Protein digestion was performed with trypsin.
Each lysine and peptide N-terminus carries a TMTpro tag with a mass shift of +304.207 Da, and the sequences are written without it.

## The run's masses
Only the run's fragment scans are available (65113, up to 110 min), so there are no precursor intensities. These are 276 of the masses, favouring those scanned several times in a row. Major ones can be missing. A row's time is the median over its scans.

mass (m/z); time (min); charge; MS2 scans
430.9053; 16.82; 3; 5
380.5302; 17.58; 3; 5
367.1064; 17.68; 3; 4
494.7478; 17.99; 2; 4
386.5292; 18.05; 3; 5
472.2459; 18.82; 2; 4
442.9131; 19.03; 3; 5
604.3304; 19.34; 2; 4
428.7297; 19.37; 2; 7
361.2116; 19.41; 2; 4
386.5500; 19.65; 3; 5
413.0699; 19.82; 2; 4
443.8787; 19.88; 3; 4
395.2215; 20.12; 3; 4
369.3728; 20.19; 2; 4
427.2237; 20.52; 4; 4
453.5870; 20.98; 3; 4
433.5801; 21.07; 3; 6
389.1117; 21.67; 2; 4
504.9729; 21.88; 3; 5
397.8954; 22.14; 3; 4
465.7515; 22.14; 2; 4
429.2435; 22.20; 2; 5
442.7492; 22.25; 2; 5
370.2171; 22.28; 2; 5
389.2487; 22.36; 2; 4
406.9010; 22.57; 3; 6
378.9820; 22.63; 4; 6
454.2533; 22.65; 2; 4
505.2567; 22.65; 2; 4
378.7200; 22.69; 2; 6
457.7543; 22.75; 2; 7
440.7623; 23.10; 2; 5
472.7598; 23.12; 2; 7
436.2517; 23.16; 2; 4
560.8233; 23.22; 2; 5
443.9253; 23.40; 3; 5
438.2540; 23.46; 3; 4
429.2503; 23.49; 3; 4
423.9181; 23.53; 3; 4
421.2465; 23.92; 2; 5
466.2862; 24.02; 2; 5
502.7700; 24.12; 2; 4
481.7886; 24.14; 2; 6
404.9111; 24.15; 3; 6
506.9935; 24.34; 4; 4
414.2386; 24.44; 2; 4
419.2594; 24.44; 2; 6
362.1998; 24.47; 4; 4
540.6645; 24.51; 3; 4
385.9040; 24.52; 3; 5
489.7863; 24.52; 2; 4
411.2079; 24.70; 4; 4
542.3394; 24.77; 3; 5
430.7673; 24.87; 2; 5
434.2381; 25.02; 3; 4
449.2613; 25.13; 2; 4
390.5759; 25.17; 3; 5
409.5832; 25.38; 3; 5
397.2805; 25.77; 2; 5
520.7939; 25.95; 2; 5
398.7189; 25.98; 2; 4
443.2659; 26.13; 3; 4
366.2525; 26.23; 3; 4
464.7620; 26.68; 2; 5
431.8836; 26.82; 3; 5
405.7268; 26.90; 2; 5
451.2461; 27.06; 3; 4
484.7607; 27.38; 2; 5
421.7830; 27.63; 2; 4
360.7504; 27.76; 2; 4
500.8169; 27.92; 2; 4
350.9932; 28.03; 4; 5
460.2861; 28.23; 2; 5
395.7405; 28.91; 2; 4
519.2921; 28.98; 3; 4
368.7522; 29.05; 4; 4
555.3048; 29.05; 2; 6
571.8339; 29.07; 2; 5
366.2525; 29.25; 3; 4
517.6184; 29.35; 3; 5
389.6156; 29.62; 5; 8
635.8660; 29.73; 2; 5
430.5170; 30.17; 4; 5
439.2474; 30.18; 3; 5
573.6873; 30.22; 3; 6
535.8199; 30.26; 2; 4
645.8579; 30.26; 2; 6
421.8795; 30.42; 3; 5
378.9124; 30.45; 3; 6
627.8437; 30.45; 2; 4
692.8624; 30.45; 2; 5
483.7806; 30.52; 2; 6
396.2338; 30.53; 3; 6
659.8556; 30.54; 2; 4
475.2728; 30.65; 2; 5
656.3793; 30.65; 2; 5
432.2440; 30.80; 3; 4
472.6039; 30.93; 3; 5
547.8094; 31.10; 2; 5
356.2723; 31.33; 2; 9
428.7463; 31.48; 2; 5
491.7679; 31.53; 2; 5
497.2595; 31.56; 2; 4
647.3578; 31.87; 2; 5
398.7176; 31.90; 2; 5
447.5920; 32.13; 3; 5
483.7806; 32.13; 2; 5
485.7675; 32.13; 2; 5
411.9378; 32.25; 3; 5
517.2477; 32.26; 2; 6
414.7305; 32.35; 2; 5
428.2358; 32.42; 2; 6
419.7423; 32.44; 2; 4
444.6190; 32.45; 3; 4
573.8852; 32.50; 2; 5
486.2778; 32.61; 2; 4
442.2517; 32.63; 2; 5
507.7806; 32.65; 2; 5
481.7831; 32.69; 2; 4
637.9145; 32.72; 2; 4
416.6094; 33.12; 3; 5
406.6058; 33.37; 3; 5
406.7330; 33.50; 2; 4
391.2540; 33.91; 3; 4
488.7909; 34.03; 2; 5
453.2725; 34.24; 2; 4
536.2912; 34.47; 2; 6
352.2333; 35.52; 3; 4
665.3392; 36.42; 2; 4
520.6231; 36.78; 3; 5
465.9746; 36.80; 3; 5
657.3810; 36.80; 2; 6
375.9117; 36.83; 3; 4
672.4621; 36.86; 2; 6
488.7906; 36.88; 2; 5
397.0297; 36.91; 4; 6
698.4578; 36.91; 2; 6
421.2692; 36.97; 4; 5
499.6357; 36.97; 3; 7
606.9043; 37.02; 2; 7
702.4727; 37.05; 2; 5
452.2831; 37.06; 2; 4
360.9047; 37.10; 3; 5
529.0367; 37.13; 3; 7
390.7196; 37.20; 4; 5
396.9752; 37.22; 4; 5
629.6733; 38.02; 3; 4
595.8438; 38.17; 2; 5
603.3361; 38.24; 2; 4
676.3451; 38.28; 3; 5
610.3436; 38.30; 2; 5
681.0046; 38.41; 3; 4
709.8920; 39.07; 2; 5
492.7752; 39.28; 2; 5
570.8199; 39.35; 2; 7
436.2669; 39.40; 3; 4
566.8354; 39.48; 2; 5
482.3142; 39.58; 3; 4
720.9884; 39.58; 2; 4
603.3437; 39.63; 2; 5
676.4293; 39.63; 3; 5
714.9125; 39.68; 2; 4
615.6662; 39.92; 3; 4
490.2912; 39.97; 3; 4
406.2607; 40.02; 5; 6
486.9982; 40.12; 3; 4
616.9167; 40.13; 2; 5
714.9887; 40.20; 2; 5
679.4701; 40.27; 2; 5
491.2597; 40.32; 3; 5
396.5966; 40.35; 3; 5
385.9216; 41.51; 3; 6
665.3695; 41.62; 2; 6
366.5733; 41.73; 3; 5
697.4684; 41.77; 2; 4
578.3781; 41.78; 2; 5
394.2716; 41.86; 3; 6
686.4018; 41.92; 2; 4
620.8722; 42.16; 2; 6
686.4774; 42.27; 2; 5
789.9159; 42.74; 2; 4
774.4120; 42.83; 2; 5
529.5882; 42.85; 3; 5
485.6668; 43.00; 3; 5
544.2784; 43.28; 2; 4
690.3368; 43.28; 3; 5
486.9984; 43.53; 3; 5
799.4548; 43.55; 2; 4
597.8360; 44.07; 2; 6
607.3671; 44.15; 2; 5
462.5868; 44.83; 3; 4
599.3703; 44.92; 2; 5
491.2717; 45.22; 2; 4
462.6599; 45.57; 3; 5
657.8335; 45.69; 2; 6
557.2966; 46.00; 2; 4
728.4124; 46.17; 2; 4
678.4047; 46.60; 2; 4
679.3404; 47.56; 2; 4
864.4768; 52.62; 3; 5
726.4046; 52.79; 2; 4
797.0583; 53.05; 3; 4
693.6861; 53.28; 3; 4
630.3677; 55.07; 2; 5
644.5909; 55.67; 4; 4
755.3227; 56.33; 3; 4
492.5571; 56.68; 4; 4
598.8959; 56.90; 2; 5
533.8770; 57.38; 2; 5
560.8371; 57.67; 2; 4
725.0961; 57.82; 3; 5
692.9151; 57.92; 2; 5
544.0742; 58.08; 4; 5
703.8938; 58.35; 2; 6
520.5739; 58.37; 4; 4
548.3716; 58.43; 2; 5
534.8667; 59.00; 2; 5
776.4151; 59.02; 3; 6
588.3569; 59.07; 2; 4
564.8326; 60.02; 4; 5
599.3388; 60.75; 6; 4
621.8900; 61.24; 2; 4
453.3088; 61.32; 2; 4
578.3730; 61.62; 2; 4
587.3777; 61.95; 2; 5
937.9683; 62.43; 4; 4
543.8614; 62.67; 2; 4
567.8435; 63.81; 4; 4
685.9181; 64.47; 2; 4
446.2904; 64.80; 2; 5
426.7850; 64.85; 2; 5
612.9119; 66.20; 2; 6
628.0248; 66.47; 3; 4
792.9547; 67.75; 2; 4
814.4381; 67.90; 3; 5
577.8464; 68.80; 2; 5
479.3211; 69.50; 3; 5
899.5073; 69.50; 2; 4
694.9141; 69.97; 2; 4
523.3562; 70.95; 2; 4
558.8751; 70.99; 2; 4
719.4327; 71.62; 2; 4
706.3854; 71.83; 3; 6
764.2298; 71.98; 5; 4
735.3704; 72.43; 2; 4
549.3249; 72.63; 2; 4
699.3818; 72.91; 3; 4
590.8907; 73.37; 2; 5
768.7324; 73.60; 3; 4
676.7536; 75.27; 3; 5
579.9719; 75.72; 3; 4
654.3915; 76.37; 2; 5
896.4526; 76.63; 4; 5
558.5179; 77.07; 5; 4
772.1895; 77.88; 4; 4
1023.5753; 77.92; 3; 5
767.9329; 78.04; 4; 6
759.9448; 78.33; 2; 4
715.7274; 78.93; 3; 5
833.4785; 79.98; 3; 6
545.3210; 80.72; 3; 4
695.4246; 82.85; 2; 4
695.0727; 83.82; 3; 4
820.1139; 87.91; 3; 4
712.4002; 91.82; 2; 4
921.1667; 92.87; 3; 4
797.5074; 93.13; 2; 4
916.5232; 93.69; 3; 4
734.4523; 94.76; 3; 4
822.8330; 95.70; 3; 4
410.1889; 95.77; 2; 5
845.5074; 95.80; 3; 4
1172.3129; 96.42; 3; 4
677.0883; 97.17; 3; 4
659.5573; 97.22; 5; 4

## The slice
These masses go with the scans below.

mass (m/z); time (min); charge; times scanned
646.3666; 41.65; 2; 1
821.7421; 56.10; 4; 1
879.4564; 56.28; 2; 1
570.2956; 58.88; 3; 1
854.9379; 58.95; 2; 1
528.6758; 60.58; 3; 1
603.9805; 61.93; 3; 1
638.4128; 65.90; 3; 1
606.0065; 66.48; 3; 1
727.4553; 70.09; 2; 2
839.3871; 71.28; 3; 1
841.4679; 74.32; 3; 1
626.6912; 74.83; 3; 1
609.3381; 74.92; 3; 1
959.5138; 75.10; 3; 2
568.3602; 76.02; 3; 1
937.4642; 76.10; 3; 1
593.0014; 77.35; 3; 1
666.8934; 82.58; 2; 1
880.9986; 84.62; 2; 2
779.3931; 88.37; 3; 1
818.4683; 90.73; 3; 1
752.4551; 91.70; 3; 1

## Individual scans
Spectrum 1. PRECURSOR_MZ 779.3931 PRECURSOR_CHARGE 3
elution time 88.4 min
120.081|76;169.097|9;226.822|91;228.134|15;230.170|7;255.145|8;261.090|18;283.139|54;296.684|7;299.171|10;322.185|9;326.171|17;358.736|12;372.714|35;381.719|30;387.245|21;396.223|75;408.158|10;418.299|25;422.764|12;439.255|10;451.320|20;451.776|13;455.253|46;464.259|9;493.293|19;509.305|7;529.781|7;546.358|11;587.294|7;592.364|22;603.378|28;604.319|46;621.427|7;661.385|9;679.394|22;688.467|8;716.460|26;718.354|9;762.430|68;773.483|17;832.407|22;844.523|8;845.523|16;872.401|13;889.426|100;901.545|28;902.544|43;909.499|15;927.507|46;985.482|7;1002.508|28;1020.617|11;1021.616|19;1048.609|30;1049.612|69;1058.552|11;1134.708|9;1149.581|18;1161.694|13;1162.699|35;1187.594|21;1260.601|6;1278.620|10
Best candidate: TSVSTFMEFIGNNPNAFR
Match probability: 99%
Also possible: -
Peaks accounted for: 322.185: y2+ | 604.319: y5+ | 718.354: y6+ | 832.407: y7+ | 889.426: y8+ | 1002.508: y9+ | 1149.581: y10+ | 1278.620: y11+ | 493.293: b2+ | 592.364: b3+ | 679.394: b4+ | 927.507: b6+ | 1058.552: b7+ | 1187.594: b8+ | 587.294: y5-NH3+ | 872.401: y8-NH3+ | 985.482: y9-NH3+ | 1260.601: y11-H2O+ | 661.385: b4-H2O+ | 762.430: b5-H2O+ | 909.499: b6-H2O+ | 283.139: int(PNA) | 408.158: int(FME) | 120.081: Imm-F

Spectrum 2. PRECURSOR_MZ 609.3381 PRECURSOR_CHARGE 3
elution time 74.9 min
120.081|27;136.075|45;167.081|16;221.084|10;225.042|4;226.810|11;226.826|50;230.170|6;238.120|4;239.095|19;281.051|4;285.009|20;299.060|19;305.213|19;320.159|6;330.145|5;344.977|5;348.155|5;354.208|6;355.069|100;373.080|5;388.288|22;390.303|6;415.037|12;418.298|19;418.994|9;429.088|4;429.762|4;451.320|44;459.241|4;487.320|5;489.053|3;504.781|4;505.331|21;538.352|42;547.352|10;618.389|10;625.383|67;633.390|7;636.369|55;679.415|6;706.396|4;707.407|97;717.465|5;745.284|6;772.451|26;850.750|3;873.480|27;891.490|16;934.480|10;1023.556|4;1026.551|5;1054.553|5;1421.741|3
Best candidate: LSMAPSYFSSK
Match probability: 99%
Also possible: -
Peaks accounted for: 451.320: y1+ | 538.352: y2+ | 625.383: y3+ | 772.451: y4+ | 418.298: b1+ | 505.331: b2+ | 636.369: b3+ | 707.407: b4+ | 891.490: b6+ | 1054.553: b7+ | 487.320: b2-H2O+ | 873.480: b6-H2O+ | 390.303: a1+ | 679.415: a4+ | 330.145: int(PSY-H2O) | 348.155: int(PSY) | 120.081: Imm-F | 136.075: Imm-Y | 305.213: whole tag

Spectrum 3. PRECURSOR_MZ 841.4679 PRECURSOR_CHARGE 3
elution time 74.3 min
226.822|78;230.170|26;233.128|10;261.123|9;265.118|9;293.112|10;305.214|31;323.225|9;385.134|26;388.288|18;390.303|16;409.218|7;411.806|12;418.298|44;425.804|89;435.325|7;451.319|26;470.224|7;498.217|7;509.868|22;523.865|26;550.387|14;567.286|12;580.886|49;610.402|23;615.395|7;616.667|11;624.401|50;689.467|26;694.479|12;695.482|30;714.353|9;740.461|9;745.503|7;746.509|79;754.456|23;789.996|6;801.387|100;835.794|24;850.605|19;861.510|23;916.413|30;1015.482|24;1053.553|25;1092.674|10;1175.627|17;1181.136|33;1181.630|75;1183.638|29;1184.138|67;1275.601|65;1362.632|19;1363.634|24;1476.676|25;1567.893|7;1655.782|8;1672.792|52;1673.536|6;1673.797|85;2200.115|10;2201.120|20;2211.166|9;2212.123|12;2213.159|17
Best candidate: LKPVNSPYVDSFGTFSR
Match probability: 99%
Also possible: -
Peaks accounted for: 409.218: y3+ | 567.286: y5+ | 714.353: y6+ | 801.387: y7+ | 916.413: y8+ | 1015.482: y9+ | 1275.601: y11+ | 1362.632: y12+ | 1476.676: y13+ | 1672.792: y15+ | 418.298: b1+ | 850.605: b2+ | 425.804: b2++ | 523.865: b4++ | 580.886: b5++ | 624.401: b6++ | 754.456: b8++ | 861.510: b10++ | 1655.782: y15-NH3+ | 615.395: b6-H2O++ | 390.303: a1+ | 835.794: precursor-NH3+++ | 233.128: int(PY-CO) | 261.123: int(PY) | 305.214: whole tag | 1363.634: y12+ M+1 | 1673.797: y15+ M+1

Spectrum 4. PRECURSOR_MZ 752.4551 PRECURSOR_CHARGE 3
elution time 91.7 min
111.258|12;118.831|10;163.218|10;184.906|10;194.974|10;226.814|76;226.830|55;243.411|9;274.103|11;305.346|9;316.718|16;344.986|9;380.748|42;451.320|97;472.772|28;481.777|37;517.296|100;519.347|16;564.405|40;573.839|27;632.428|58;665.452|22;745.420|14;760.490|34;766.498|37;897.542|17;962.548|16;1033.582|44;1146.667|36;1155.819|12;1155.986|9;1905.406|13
Best candidate: TLIQSDALIVMTTIK
Match probability: 99%
Also possible: -
Peaks accounted for: 451.320: y1+ | 564.405: y2+ | 665.452: y3+ | 766.498: y4+ | 897.542: y5+ | 519.347: b2+ | 632.428: b3+ | 760.490: b4+ | 962.548: b6+ | 1033.582: b7+ | 1146.667: b8+ | 274.103: int(SDA)

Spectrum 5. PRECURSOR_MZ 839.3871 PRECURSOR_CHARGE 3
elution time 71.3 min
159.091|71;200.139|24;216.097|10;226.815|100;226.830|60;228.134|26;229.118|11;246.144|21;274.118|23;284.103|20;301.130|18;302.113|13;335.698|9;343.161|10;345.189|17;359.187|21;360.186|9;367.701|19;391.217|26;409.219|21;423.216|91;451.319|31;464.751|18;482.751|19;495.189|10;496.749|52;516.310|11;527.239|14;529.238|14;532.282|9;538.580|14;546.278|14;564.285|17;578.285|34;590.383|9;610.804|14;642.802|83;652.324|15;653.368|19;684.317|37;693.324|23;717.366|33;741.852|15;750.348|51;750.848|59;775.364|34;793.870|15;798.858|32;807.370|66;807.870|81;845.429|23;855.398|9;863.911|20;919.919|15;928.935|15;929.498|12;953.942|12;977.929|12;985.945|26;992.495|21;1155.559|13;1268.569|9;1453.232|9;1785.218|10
Best candidate: M[Oxidation]AGHQFYETNNIEDWNLN
Match probability: 99%
Also possible: -
Peaks accounted for: 246.144: y2+ | 360.186: y3+ | 717.366: b4+ | 359.187: b4++ | 845.429: b5+ | 423.216: b5++ | 992.495: b6+ | 496.749: b6++ | 1155.559: b7+ | 578.285: b7++ | 642.802: b8++ | 693.324: b9++ | 750.348: b10++ | 807.370: b11++ | 863.911: b12++ | 985.945: b14++ | 228.134: y2-H2O+ | 229.118: y2-NH3+ | 343.161: y3-NH3+ | 529.238: y4-NH3+ | 516.310: b3-CH4SO+ | 653.368: b4-CH4SO+ | 684.317: b9-H2O++ | 798.858: b11-NH3++ | 855.398: b12-NH3++ | 919.919: b13-NH3++ | 216.097: int(TN) | 274.118: int(DW-CO) | 301.130: int(WN) | 302.113: int(DW) | 159.091: Imm-W | 750.848: b10++ M+1 | 807.870: b11++ M+1

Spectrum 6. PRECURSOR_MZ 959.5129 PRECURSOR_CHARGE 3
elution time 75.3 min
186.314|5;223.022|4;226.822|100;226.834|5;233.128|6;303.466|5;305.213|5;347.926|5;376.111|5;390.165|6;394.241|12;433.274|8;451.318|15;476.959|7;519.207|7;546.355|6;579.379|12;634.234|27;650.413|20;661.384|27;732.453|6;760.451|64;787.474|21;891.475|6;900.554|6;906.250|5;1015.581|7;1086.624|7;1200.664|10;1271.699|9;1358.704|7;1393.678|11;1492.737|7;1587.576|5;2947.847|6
Best candidate: QLDVPYEEDVIANADIHAQK
Match probability: 99%
Also possible: -
Peaks accounted for: 451.318: y1+ | 579.379: y2+ | 650.413: y3+ | 787.474: y4+ | 394.241: y4++ | 900.554: y5+ | 1015.581: y6+ | 1086.624: y7+ | 1200.664: y8+ | 1271.699: y9+ | 433.274: b1+ | 546.355: b2+ | 661.384: b3+ | 760.451: b4+ | 1393.678: b9+ | 1492.737: b10+ | 732.453: a4+ | 390.165: int(PYE) | 519.207: int(PYEE) | 634.234: int(PYEED) | 305.213: whole tag

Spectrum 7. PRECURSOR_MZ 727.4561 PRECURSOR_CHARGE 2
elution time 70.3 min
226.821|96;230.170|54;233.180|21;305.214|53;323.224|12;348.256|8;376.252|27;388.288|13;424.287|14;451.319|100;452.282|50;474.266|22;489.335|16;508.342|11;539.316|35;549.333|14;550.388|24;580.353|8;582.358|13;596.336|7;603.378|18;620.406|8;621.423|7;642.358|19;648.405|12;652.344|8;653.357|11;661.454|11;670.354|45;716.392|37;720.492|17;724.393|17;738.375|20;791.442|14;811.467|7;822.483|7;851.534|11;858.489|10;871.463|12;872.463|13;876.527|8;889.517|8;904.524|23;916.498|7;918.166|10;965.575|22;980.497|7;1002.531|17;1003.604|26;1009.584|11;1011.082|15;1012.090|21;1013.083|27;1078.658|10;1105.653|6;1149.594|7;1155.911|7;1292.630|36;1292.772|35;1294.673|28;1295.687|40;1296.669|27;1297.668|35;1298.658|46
Best candidate: AINMGLVK
Match probability: 99%
Also possible: -
Peaks accounted for: 451.319: y1+ | 550.388: y2+ | 720.492: y4+ | 851.534: y5+ | 965.575: y6+ | 1078.658: y7+ | 376.252: b1+ | 489.335: b2+ | 603.378: b3+ | 791.442: b5+ | 904.524: b6+ | 348.256: a1+ | 876.527: a6+ | 305.214: whole tag
Likely also present: FGSGAFMK [z=2] - 582.358: y2+ | 596.336: b3+ | 653.357: b4+ | 724.393: b5+ | 871.463: b6+

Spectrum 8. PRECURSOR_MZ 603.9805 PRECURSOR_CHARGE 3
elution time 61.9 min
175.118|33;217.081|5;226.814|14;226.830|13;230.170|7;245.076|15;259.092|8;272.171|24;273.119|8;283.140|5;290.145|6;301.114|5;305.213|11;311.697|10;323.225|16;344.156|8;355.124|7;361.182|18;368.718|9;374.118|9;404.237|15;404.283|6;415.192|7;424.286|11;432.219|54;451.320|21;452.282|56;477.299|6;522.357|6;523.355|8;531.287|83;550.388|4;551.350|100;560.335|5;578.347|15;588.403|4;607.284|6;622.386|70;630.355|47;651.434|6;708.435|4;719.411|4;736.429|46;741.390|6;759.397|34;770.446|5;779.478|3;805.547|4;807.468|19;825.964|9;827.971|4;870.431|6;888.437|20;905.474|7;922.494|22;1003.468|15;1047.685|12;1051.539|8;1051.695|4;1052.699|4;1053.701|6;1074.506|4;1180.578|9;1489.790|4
Best candidate: FVANADEEVVAADR
Match probability: 99%
Also possible: -
Peaks accounted for: 175.118: y1+ | 290.145: y2+ | 361.182: y3+ | 432.219: y4+ | 531.287: y5+ | 630.355: y6+ | 759.397: y7+ | 888.437: y8+ | 1003.468: y9+ | 1074.506: y10+ | 452.282: b1+ | 551.350: b2+ | 622.386: b3+ | 736.429: b4+ | 807.468: b5+ | 922.494: b6+ | 1051.539: b7+ | 1180.578: b8+ | 273.119: y2-NH3+ | 344.156: y3-NH3+ | 415.192: y4-NH3+ | 741.390: y7-H2O+ | 870.431: y8-H2O+ | 905.474: b6-NH3+ | 424.286: a1+ | 523.355: a2+ | 708.435: a4+ | 217.081: int(DE-CO) | 245.076: int(DE) | 259.092: int(EE) | 301.114: int(NAD) | 374.118: int(DEE) | 305.213: whole tag

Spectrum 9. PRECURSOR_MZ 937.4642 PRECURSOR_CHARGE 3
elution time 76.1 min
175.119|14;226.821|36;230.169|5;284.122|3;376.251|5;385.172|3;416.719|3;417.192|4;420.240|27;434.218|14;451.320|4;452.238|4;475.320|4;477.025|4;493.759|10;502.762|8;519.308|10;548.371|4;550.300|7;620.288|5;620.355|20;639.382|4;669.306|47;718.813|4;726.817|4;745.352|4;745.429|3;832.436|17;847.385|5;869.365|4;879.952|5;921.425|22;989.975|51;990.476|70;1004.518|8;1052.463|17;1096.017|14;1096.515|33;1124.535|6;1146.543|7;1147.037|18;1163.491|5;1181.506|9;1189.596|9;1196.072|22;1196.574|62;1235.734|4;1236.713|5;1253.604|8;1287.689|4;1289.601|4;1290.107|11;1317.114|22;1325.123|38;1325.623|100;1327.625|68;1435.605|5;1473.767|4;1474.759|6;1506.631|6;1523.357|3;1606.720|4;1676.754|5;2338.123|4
Best candidate: DVTPDATLAVADREMPGFGEQMR
Match probability: 99%
Also possible: -
Peaks accounted for: 175.119: y1+ | 434.218: y3+ | 620.288: y5+ | 921.425: y8+ | 1052.463: y9+ | 1181.506: y10+ | 669.306: y11++ | 726.817: y12++ | 847.385: y15++ | 989.975: y18++ | 1096.017: y20++ | 1146.543: y21++ | 1196.072: y22++ | 420.240: b1+ | 519.308: b2+ | 620.355: b3+ | 832.436: b5+ | 1004.518: b7+ | 1473.767: b12+ | 879.952: b14++ | 417.192: y3-NH3+ | 1163.491: y10-H2O+ | 1435.605: y12-NH3+ | 1506.631: y13-NH3+ | 1676.754: y15-NH3+ | 284.122: int(PDA) | 385.172: int(TPDA) | 990.476: y18++ M+1 | 1096.515: y20++ M+1 | 1147.037: y21++ M+1 | 1474.759: b12+ M+1

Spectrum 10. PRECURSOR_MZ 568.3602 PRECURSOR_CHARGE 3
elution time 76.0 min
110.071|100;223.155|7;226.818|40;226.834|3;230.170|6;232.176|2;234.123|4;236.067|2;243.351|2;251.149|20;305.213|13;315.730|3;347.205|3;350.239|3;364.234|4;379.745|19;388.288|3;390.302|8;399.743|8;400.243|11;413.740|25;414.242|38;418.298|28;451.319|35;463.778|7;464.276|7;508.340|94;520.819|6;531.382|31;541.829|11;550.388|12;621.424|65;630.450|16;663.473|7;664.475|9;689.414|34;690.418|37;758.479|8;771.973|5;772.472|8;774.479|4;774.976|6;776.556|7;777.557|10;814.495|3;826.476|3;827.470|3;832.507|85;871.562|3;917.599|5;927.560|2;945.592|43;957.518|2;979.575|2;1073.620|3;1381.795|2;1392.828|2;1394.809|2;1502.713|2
Best candidate: IIVSDLHLGK
Match probability: 95%
Also possible: -
Peaks accounted for: 451.319: y1+ | 508.340: y2+ | 621.424: y3+ | 758.479: y4+ | 379.745: y4++ | 871.562: y5+ | 1073.620: y7+ | 418.298: b1+ | 531.382: b2+ | 630.450: b3+ | 832.507: b5+ | 945.592: b6+ | 541.829: b7++ | 814.495: b5-H2O+ | 390.302: a1+ | 917.599: a6+ | 223.155: int(LH-CO) | 251.149: int(LH) | 364.234: int(LHL) | 110.071: Imm-H | 305.213: whole tag
Likely also present: VGLDHVLLVK [z=3] - 550.388: y2+ | 663.473: y3+ | 689.414: b4+ | 776.556: y4+ | 826.476: b5+

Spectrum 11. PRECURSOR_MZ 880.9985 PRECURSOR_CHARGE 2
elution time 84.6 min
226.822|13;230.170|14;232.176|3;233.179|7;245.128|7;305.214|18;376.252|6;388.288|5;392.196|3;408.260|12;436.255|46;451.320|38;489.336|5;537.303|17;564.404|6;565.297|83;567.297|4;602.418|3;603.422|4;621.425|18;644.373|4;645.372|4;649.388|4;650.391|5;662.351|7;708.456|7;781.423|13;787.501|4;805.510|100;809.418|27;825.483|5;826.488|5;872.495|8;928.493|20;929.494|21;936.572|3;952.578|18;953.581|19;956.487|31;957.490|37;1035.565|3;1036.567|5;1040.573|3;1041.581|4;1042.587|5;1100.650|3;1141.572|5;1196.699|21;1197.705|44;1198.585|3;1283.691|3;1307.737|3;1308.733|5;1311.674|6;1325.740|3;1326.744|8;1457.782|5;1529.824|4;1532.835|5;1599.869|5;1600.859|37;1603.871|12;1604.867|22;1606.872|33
Best candidate: MEPFFPSGLK
Match probability: 99%
Also possible: -
Peaks accounted for: 451.320: y1+ | 564.404: y2+ | 621.425: y3+ | 708.456: y4+ | 805.510: y5+ | 952.578: y6+ | 1196.699: y8+ | 1325.740: y9+ | 436.255: b1+ | 565.297: b2+ | 662.351: b3+ | 809.418: b4+ | 956.487: b5+ | 787.501: y5-H2O+ | 1307.737: y9-H2O+ | 408.260: a1+ | 537.303: a2+ | 781.423: a4+ | 928.493: a5+ | 245.128: int(PF) | 392.196: int(PFF) | 305.214: whole tag | 929.494: a5+ M+1 | 953.581: y6+ M+1 | 957.490: b5+ M+1

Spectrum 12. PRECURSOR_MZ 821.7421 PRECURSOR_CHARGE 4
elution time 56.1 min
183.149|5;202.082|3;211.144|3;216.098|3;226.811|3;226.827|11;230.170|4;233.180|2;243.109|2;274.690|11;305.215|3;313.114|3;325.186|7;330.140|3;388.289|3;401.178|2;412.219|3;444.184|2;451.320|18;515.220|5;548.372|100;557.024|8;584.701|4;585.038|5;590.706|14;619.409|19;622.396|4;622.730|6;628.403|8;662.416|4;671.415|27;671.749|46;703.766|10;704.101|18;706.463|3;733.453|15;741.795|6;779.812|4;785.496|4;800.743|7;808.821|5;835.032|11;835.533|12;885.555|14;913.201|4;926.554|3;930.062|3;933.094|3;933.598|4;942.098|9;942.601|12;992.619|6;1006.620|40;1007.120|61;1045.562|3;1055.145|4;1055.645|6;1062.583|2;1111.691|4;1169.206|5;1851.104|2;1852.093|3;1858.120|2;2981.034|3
Best candidate: KGKANTGVTLEPINSQNAPK
Match probability: 99%
Also possible: -
Peaks accounted for: 451.320: y1+ | 548.372: y2+ | 274.690: y2++ | 619.409: y3+ | 733.453: y4+ | 1062.583: y7+ | 706.463: b5++ | 785.496: b7++ | 835.032: b8++ | 557.024: b8+++ | 885.555: b9++ | 590.706: b9+++ | 942.098: b10++ | 628.403: b10+++ | 1006.620: b11++ | 671.415: b11+++ | 1055.145: b12++ | 703.766: b12+++ | 1111.691: b13++ | 1045.562: y7-NH3+ | 933.094: b10-H2O++ | 183.149: int(PI-CO) | 202.082: int(NS) | 211.144: int(PI) | 216.098: int(NT) | 243.109: int(QN) | 325.186: int(PIN) | 330.140: int(NSQ) | 401.178: int(SQNA) | 412.219: int(PINS) | 444.184: int(NSQN) | 305.215: whole tag | 671.749: b11+++ M+1 | 704.101: b12+++ M+1 | 835.533: b8++ M+1 | 933.598: b10-H2O++ M+1 | 942.601: b10++ M+1 | 1007.120: b11++ M+1 | 1055.645: b12++ M+1

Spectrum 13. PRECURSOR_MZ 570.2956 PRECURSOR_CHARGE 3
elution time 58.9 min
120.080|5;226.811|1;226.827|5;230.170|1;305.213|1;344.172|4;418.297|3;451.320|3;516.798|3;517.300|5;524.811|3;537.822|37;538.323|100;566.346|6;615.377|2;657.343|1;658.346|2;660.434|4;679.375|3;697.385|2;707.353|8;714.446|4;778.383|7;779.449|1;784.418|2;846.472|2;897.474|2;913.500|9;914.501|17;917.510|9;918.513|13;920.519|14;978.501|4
Best candidate: SDAEAFSMDK
Match probability: 90%
Also possible: -
Peaks accounted for: 451.320: y1+ | 566.346: y2+ | 697.385: y3+ | 784.418: y4+ | 707.353: b4+ | 778.383: b5+ | 679.375: y3-H2O+ | 120.080: Imm-F | 305.213: whole tag

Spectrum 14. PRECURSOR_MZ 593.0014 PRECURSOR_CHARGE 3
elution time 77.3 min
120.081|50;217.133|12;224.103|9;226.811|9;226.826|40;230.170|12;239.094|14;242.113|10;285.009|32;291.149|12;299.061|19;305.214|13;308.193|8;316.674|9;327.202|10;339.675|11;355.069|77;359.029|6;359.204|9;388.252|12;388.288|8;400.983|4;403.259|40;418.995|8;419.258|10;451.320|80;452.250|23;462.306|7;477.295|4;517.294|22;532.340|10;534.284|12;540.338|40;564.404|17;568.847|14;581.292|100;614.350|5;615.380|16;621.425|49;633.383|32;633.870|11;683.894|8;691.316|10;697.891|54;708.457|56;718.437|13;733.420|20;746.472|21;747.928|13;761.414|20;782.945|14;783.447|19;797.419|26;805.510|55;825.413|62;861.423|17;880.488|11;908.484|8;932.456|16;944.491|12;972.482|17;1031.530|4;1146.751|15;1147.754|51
Relative to scan 11, this peptide measures about 16.00 Da heavier. Shared peaks include that scan's y1+, y2+, y3+, y4+ and y5+. Moved by the same mass: that scan's b1+ to 452.250, b2+ to 581.292, b4+ to 825.413, b5+ to 972.482.
Best candidate: M[Oxidation]EPFFPSGLK
Match probability: 99%
Also possible: -
Peaks accounted for: 451.320: y1+ | 564.404: y2+ | 621.425: y3+ | 708.457: y4+ | 805.510: y5+ | 403.259: y5++ | 452.250: b1+ | 581.292: b2+ | 825.413: b4+ | 972.482: b5+ | 517.294: b2-CH4SO+ | 614.350: b3-CH4SO+ | 761.414: b4-CH4SO+ | 908.484: b5-CH4SO+ | 797.419: a4+ | 944.491: a5+ | 224.103: int(PSG-H2O) | 242.113: int(PSG) | 120.081: Imm-F | 305.214: whole tag

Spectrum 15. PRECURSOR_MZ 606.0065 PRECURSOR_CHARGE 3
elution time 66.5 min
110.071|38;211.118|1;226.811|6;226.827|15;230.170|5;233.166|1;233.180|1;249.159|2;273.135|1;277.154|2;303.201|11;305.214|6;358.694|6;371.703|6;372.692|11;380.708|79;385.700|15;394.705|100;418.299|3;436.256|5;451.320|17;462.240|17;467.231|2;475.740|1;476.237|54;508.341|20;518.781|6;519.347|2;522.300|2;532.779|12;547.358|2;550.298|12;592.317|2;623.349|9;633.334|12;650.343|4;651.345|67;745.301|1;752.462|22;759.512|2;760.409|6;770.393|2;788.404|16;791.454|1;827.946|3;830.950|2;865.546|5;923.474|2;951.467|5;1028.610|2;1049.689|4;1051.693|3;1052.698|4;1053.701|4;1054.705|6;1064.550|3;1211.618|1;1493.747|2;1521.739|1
Best candidate: MNTHYLFPGK
Match probability: 99%
Also possible: -
Peaks accounted for: 451.320: y1+ | 508.341: y2+ | 303.201: y3++ | 752.462: y4+ | 865.546: y5+ | 1028.610: y6+ | 436.256: b1+ | 550.298: b2+ | 651.345: b3+ | 788.404: b4+ | 394.705: b4++ | 951.467: b5+ | 476.237: b5++ | 1064.550: b6+ | 532.779: b6++ | 1211.618: b7+ | 633.334: b3-H2O+ | 770.393: b4-H2O+ | 385.700: b4-H2O++ | 467.231: b5-H2O++ | 522.300: a2+ | 623.349: a3+ | 760.409: a4+ | 923.474: a5+ | 249.159: int(YL-CO) | 277.154: int(YL) | 110.071: Imm-H | 305.214: whole tag

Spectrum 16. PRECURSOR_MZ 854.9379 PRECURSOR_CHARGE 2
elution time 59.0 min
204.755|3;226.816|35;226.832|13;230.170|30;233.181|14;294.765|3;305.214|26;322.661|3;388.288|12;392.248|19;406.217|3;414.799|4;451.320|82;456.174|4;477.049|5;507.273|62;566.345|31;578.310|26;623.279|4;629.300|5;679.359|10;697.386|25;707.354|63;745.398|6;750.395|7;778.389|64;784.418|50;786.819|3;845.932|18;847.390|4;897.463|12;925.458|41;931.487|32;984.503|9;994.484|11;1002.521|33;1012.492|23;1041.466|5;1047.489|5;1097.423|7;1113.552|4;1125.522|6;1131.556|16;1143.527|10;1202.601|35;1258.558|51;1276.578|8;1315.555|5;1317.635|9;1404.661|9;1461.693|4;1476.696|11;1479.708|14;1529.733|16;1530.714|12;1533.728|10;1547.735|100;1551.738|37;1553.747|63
The same neutral mass as scan 13, at another charge and at about the same time. Shared peaks include scan 13's b4+, b5+, y1+, y2+, y3+ and y4+.
Best candidate: SDAEAFSMDK
Match probability: 99%
Also possible: -
Peaks accounted for: 451.320: y1+ | 566.345: y2+ | 697.386: y3+ | 784.418: y4+ | 931.487: y5+ | 1002.521: y6+ | 1131.556: y7+ | 1202.601: y8+ | 1317.635: y9+ | 392.248: b1+ | 507.273: b2+ | 578.310: b3+ | 707.354: b4+ | 778.389: b5+ | 925.458: b6+ | 1012.492: b7+ | 1143.527: b8+ | 1258.558: b9+ | 984.503: y6-H2O+ | 1113.552: y7-H2O+ | 994.484: b7-H2O+ | 1125.522: b8-H2O+ | 679.359: a4+ | 750.395: a5+ | 897.463: a6+ | 845.932: precursor-H2O++ | 305.214: whole tag

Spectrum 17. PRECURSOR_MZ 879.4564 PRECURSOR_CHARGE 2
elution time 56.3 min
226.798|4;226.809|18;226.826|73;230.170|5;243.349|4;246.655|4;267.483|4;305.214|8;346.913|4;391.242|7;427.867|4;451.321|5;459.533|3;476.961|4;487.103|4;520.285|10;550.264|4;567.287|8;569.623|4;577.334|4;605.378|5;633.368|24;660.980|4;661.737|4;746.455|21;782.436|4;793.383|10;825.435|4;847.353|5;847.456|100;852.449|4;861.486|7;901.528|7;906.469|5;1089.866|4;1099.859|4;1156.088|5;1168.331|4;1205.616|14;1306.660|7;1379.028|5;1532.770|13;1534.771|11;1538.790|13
Best candidate: M[Oxidation]TGEILPEYQTR
Match probability: 90%
Also possible: -
Peaks accounted for: 567.287: y4+ | 793.383: y6+ | 906.469: y7+ | 1205.616: y10+ | 1306.660: y11+ | 852.449: b5+ | 550.264: y4-NH3+ | 901.528: b6-CH4SO+ | 847.456: precursor-CH4SO++ | 305.214: whole tag

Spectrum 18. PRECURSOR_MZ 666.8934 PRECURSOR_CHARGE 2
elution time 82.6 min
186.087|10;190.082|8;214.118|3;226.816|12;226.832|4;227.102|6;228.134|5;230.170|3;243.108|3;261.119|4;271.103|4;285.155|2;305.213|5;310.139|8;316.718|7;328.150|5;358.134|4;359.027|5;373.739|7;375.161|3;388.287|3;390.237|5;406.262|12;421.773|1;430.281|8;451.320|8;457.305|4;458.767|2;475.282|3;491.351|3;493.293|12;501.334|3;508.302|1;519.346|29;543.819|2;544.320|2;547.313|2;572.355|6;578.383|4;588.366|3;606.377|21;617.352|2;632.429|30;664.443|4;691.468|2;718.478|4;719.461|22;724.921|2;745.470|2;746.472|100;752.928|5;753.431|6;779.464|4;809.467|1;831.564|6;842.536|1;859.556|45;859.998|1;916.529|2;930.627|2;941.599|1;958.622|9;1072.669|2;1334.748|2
Best candidate: TILNLVNAGN
Match probability: 99%
Also possible: -
Peaks accounted for: 190.082: y2+ | 261.119: y3+ | 375.161: y4+ | 406.262: b1+ | 519.346: b2+ | 632.429: b3+ | 746.472: b4+ | 859.556: b5+ | 958.622: b6+ | 1072.669: b7+ | 243.108: y3-H2O+ | 358.134: y4-NH3+ | 501.334: b2-H2O+ | 842.536: b5-NH3+ | 941.599: b6-NH3+ | 491.351: a2+ | 718.478: a4+ | 831.564: a5+ | 930.627: a6+ | 186.087: int(NA) | 214.118: int(VN) | 228.134: int(LN) | 285.155: int(VNA) | 305.213: whole tag

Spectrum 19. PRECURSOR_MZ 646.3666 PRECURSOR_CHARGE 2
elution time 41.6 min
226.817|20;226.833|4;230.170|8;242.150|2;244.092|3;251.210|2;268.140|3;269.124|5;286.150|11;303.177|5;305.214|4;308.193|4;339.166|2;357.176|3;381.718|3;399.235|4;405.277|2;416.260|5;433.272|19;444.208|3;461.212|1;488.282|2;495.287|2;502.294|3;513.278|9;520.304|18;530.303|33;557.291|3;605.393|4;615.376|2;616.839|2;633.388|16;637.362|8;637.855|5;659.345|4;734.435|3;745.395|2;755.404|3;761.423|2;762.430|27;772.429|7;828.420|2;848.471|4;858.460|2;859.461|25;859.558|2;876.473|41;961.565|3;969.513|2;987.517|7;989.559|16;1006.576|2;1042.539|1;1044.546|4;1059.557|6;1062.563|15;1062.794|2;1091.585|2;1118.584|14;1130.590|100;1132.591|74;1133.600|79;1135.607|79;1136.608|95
Best candidate: QSLENIQR
Match probability: 99%
Also possible: -
Peaks accounted for: 303.177: y2+ | 416.260: y3+ | 530.303: y4+ | 659.345: y5+ | 772.429: y6+ | 859.461: y7+ | 433.272: b1+ | 520.304: b2+ | 633.388: b3+ | 762.430: b4+ | 876.473: b5+ | 989.559: b6+ | 286.150: y2-NH3+ | 399.235: y3-NH3+ | 513.278: y4-NH3+ | 755.404: y6-NH3+ | 502.294: b2-H2O+ | 615.376: b3-H2O+ | 858.460: b5-H2O+ | 405.277: a1+ | 605.393: a3+ | 734.435: a4+ | 961.565: a6+ | 637.362: precursor-H2O++ | 637.855: precursor-NH3++ | 339.166: int(LEN-H2O) | 357.176: int(LEN) | 444.208: int(SLEN) | 305.214: whole tag

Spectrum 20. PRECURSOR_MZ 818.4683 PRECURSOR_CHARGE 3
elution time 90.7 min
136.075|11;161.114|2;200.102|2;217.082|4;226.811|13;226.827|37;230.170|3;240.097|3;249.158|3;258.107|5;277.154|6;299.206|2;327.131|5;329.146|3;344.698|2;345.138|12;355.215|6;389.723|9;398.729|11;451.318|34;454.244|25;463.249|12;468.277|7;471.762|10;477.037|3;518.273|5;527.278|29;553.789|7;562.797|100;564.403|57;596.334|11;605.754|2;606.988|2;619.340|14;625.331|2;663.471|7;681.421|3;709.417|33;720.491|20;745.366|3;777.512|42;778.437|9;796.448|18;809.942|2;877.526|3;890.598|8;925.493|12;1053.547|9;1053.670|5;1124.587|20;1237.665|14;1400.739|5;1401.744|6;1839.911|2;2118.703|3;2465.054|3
Best candidate: YAGLSEQALYYIGGVIK
Match probability: 99%
Also possible: -
Peaks accounted for: 451.318: y1+ | 564.403: y2+ | 663.471: y3+ | 720.491: y4+ | 777.512: y5+ | 890.598: y6+ | 1053.670: y7+ | 468.277: b1+ | 596.334: b3+ | 709.417: b4+ | 796.448: b5+ | 925.493: b6+ | 1053.547: b7+ | 1124.587: b8+ | 1237.665: b9+ | 1400.739: b10+ | 778.437: b5-H2O+ | 681.421: a4+ | 200.102: int(QA) | 217.082: int(SE) | 240.097: int(EQ-H2O) | 249.158: int(LY-CO) | 258.107: int(EQ) | 277.154: int(LY) | 327.131: int(YY) | 329.146: int(EQA) | 345.138: int(SEQ) | 136.075: Imm-Y | 1401.744: b10+ M+1

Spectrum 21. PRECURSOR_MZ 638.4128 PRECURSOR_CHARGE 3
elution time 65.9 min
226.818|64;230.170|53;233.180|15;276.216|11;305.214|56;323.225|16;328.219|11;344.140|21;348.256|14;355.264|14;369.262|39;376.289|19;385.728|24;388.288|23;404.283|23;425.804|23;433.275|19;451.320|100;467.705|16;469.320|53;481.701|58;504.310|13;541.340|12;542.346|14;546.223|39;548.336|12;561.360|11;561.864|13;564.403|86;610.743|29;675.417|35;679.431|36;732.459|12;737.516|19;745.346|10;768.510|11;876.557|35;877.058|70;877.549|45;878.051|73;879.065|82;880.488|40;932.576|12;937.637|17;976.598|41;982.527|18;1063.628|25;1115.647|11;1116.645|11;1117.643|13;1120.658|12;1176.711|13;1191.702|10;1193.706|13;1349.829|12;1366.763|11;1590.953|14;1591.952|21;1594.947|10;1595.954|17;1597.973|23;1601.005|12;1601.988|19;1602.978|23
Best candidate: KISPSLDLK
Match probability: 99%
Also possible: -
Peaks accounted for: 451.320: y1+ | 564.403: y2+ | 679.431: y3+ | 976.598: y6+ | 1063.628: y7+ | 1176.711: y8+ | 737.516: b1+ | 369.262: b1++ | 425.804: b2++ | 937.637: b3+ | 469.320: b3++ | 561.360: b5++ | 1349.829: b7+ | 675.417: b7++ | 305.214: whole tag | 561.864: b5++ M+1

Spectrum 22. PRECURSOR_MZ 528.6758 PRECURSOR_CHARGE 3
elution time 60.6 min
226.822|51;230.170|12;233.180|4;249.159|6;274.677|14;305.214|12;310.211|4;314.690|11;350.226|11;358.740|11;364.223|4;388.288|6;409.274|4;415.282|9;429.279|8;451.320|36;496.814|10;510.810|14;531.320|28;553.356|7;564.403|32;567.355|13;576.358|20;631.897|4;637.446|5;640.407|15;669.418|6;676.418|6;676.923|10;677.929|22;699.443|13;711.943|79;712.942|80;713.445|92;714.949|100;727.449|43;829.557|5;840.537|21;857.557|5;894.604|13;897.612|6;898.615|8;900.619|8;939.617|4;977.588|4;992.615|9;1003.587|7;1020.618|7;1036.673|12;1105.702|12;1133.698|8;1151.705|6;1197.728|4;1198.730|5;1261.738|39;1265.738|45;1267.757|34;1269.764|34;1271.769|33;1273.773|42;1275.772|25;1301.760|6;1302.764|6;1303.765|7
Best candidate: SRPVLYLK
Match probability: 99%
Also possible: -
Peaks accounted for: 451.320: y1+ | 564.403: y2+ | 939.617: y5+ | 1036.673: y6+ | 274.677: b2++ | 857.557: b5+ | 429.279: b5++ | 1020.618: b6+ | 510.810: b6++ | 1133.698: b7+ | 567.355: b7++ | 531.320: b2-NH3+ | 314.690: b3-NH3++ | 364.223: b4-NH3++ | 1003.587: b6-NH3+ | 829.557: a5+ | 992.615: a6+ | 1105.702: a7+ | 310.211: int(PVL) | 305.214: whole tag

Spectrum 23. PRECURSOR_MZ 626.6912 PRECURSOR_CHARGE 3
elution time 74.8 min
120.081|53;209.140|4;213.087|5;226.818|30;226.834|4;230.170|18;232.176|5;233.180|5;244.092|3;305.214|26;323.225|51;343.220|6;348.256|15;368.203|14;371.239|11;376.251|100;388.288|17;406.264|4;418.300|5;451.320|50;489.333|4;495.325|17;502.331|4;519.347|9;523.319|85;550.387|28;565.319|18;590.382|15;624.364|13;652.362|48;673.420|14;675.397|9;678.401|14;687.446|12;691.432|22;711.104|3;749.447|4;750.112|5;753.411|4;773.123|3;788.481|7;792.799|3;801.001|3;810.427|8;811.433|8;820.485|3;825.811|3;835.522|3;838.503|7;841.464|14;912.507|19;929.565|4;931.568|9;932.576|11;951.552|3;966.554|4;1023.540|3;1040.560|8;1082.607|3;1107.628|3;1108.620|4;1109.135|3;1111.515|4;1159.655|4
Best candidate: TIATFQAYLGHPVR
Match probability: 99%
Also possible: -
Peaks accounted for: 371.239: y3+ | 565.319: y5+ | 678.401: y6+ | 841.464: y7+ | 912.507: y8+ | 1040.560: y9+ | 406.264: b1+ | 519.347: b2+ | 590.382: b3+ | 691.432: b4+ | 838.503: b5+ | 966.554: b6+ | 1023.540: y9-NH3+ | 673.420: b4-H2O+ | 820.485: b5-H2O+ | 120.081: Imm-F | 305.214: whole tag

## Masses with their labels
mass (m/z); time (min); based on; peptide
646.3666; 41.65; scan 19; QSLENIQR
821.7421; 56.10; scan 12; KGKANTGVTLEPINSQNAPK
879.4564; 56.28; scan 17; M[Oxidation]TGEILPEYQTR
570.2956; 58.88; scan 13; SDAEAFSMDK
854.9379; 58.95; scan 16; SDAEAFSMDK
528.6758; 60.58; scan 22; SRPVLYLK
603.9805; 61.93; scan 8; FVANADEEVVAADR
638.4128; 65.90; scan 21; KISPSLDLK
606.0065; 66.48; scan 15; MNTHYLFPGK
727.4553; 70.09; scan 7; AINMGLVK
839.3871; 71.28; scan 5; M[Oxidation]AGHQFYETNNIEDWNLN
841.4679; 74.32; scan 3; LKPVNSPYVDSFGTFSR
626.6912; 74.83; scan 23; TIATFQAYLGHPVR
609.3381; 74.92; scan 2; LSMAPSYFSSK
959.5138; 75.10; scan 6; QLDVPYEEDVIANADIHAQK
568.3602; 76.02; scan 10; IIVSDLHLGK
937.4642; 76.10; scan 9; DVTPDATLAVADREMPGFGEQMR
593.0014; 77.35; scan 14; M[Oxidation]EPFFPSGLK
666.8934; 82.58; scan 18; TILNLVNAGN
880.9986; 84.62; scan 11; MEPFFPSGLK
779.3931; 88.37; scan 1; TSVSTFMEFIGNNPNAFR
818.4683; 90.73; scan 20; YAGLSEQALYYIGGVIK
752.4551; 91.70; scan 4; TLIQSDALIVMTTIK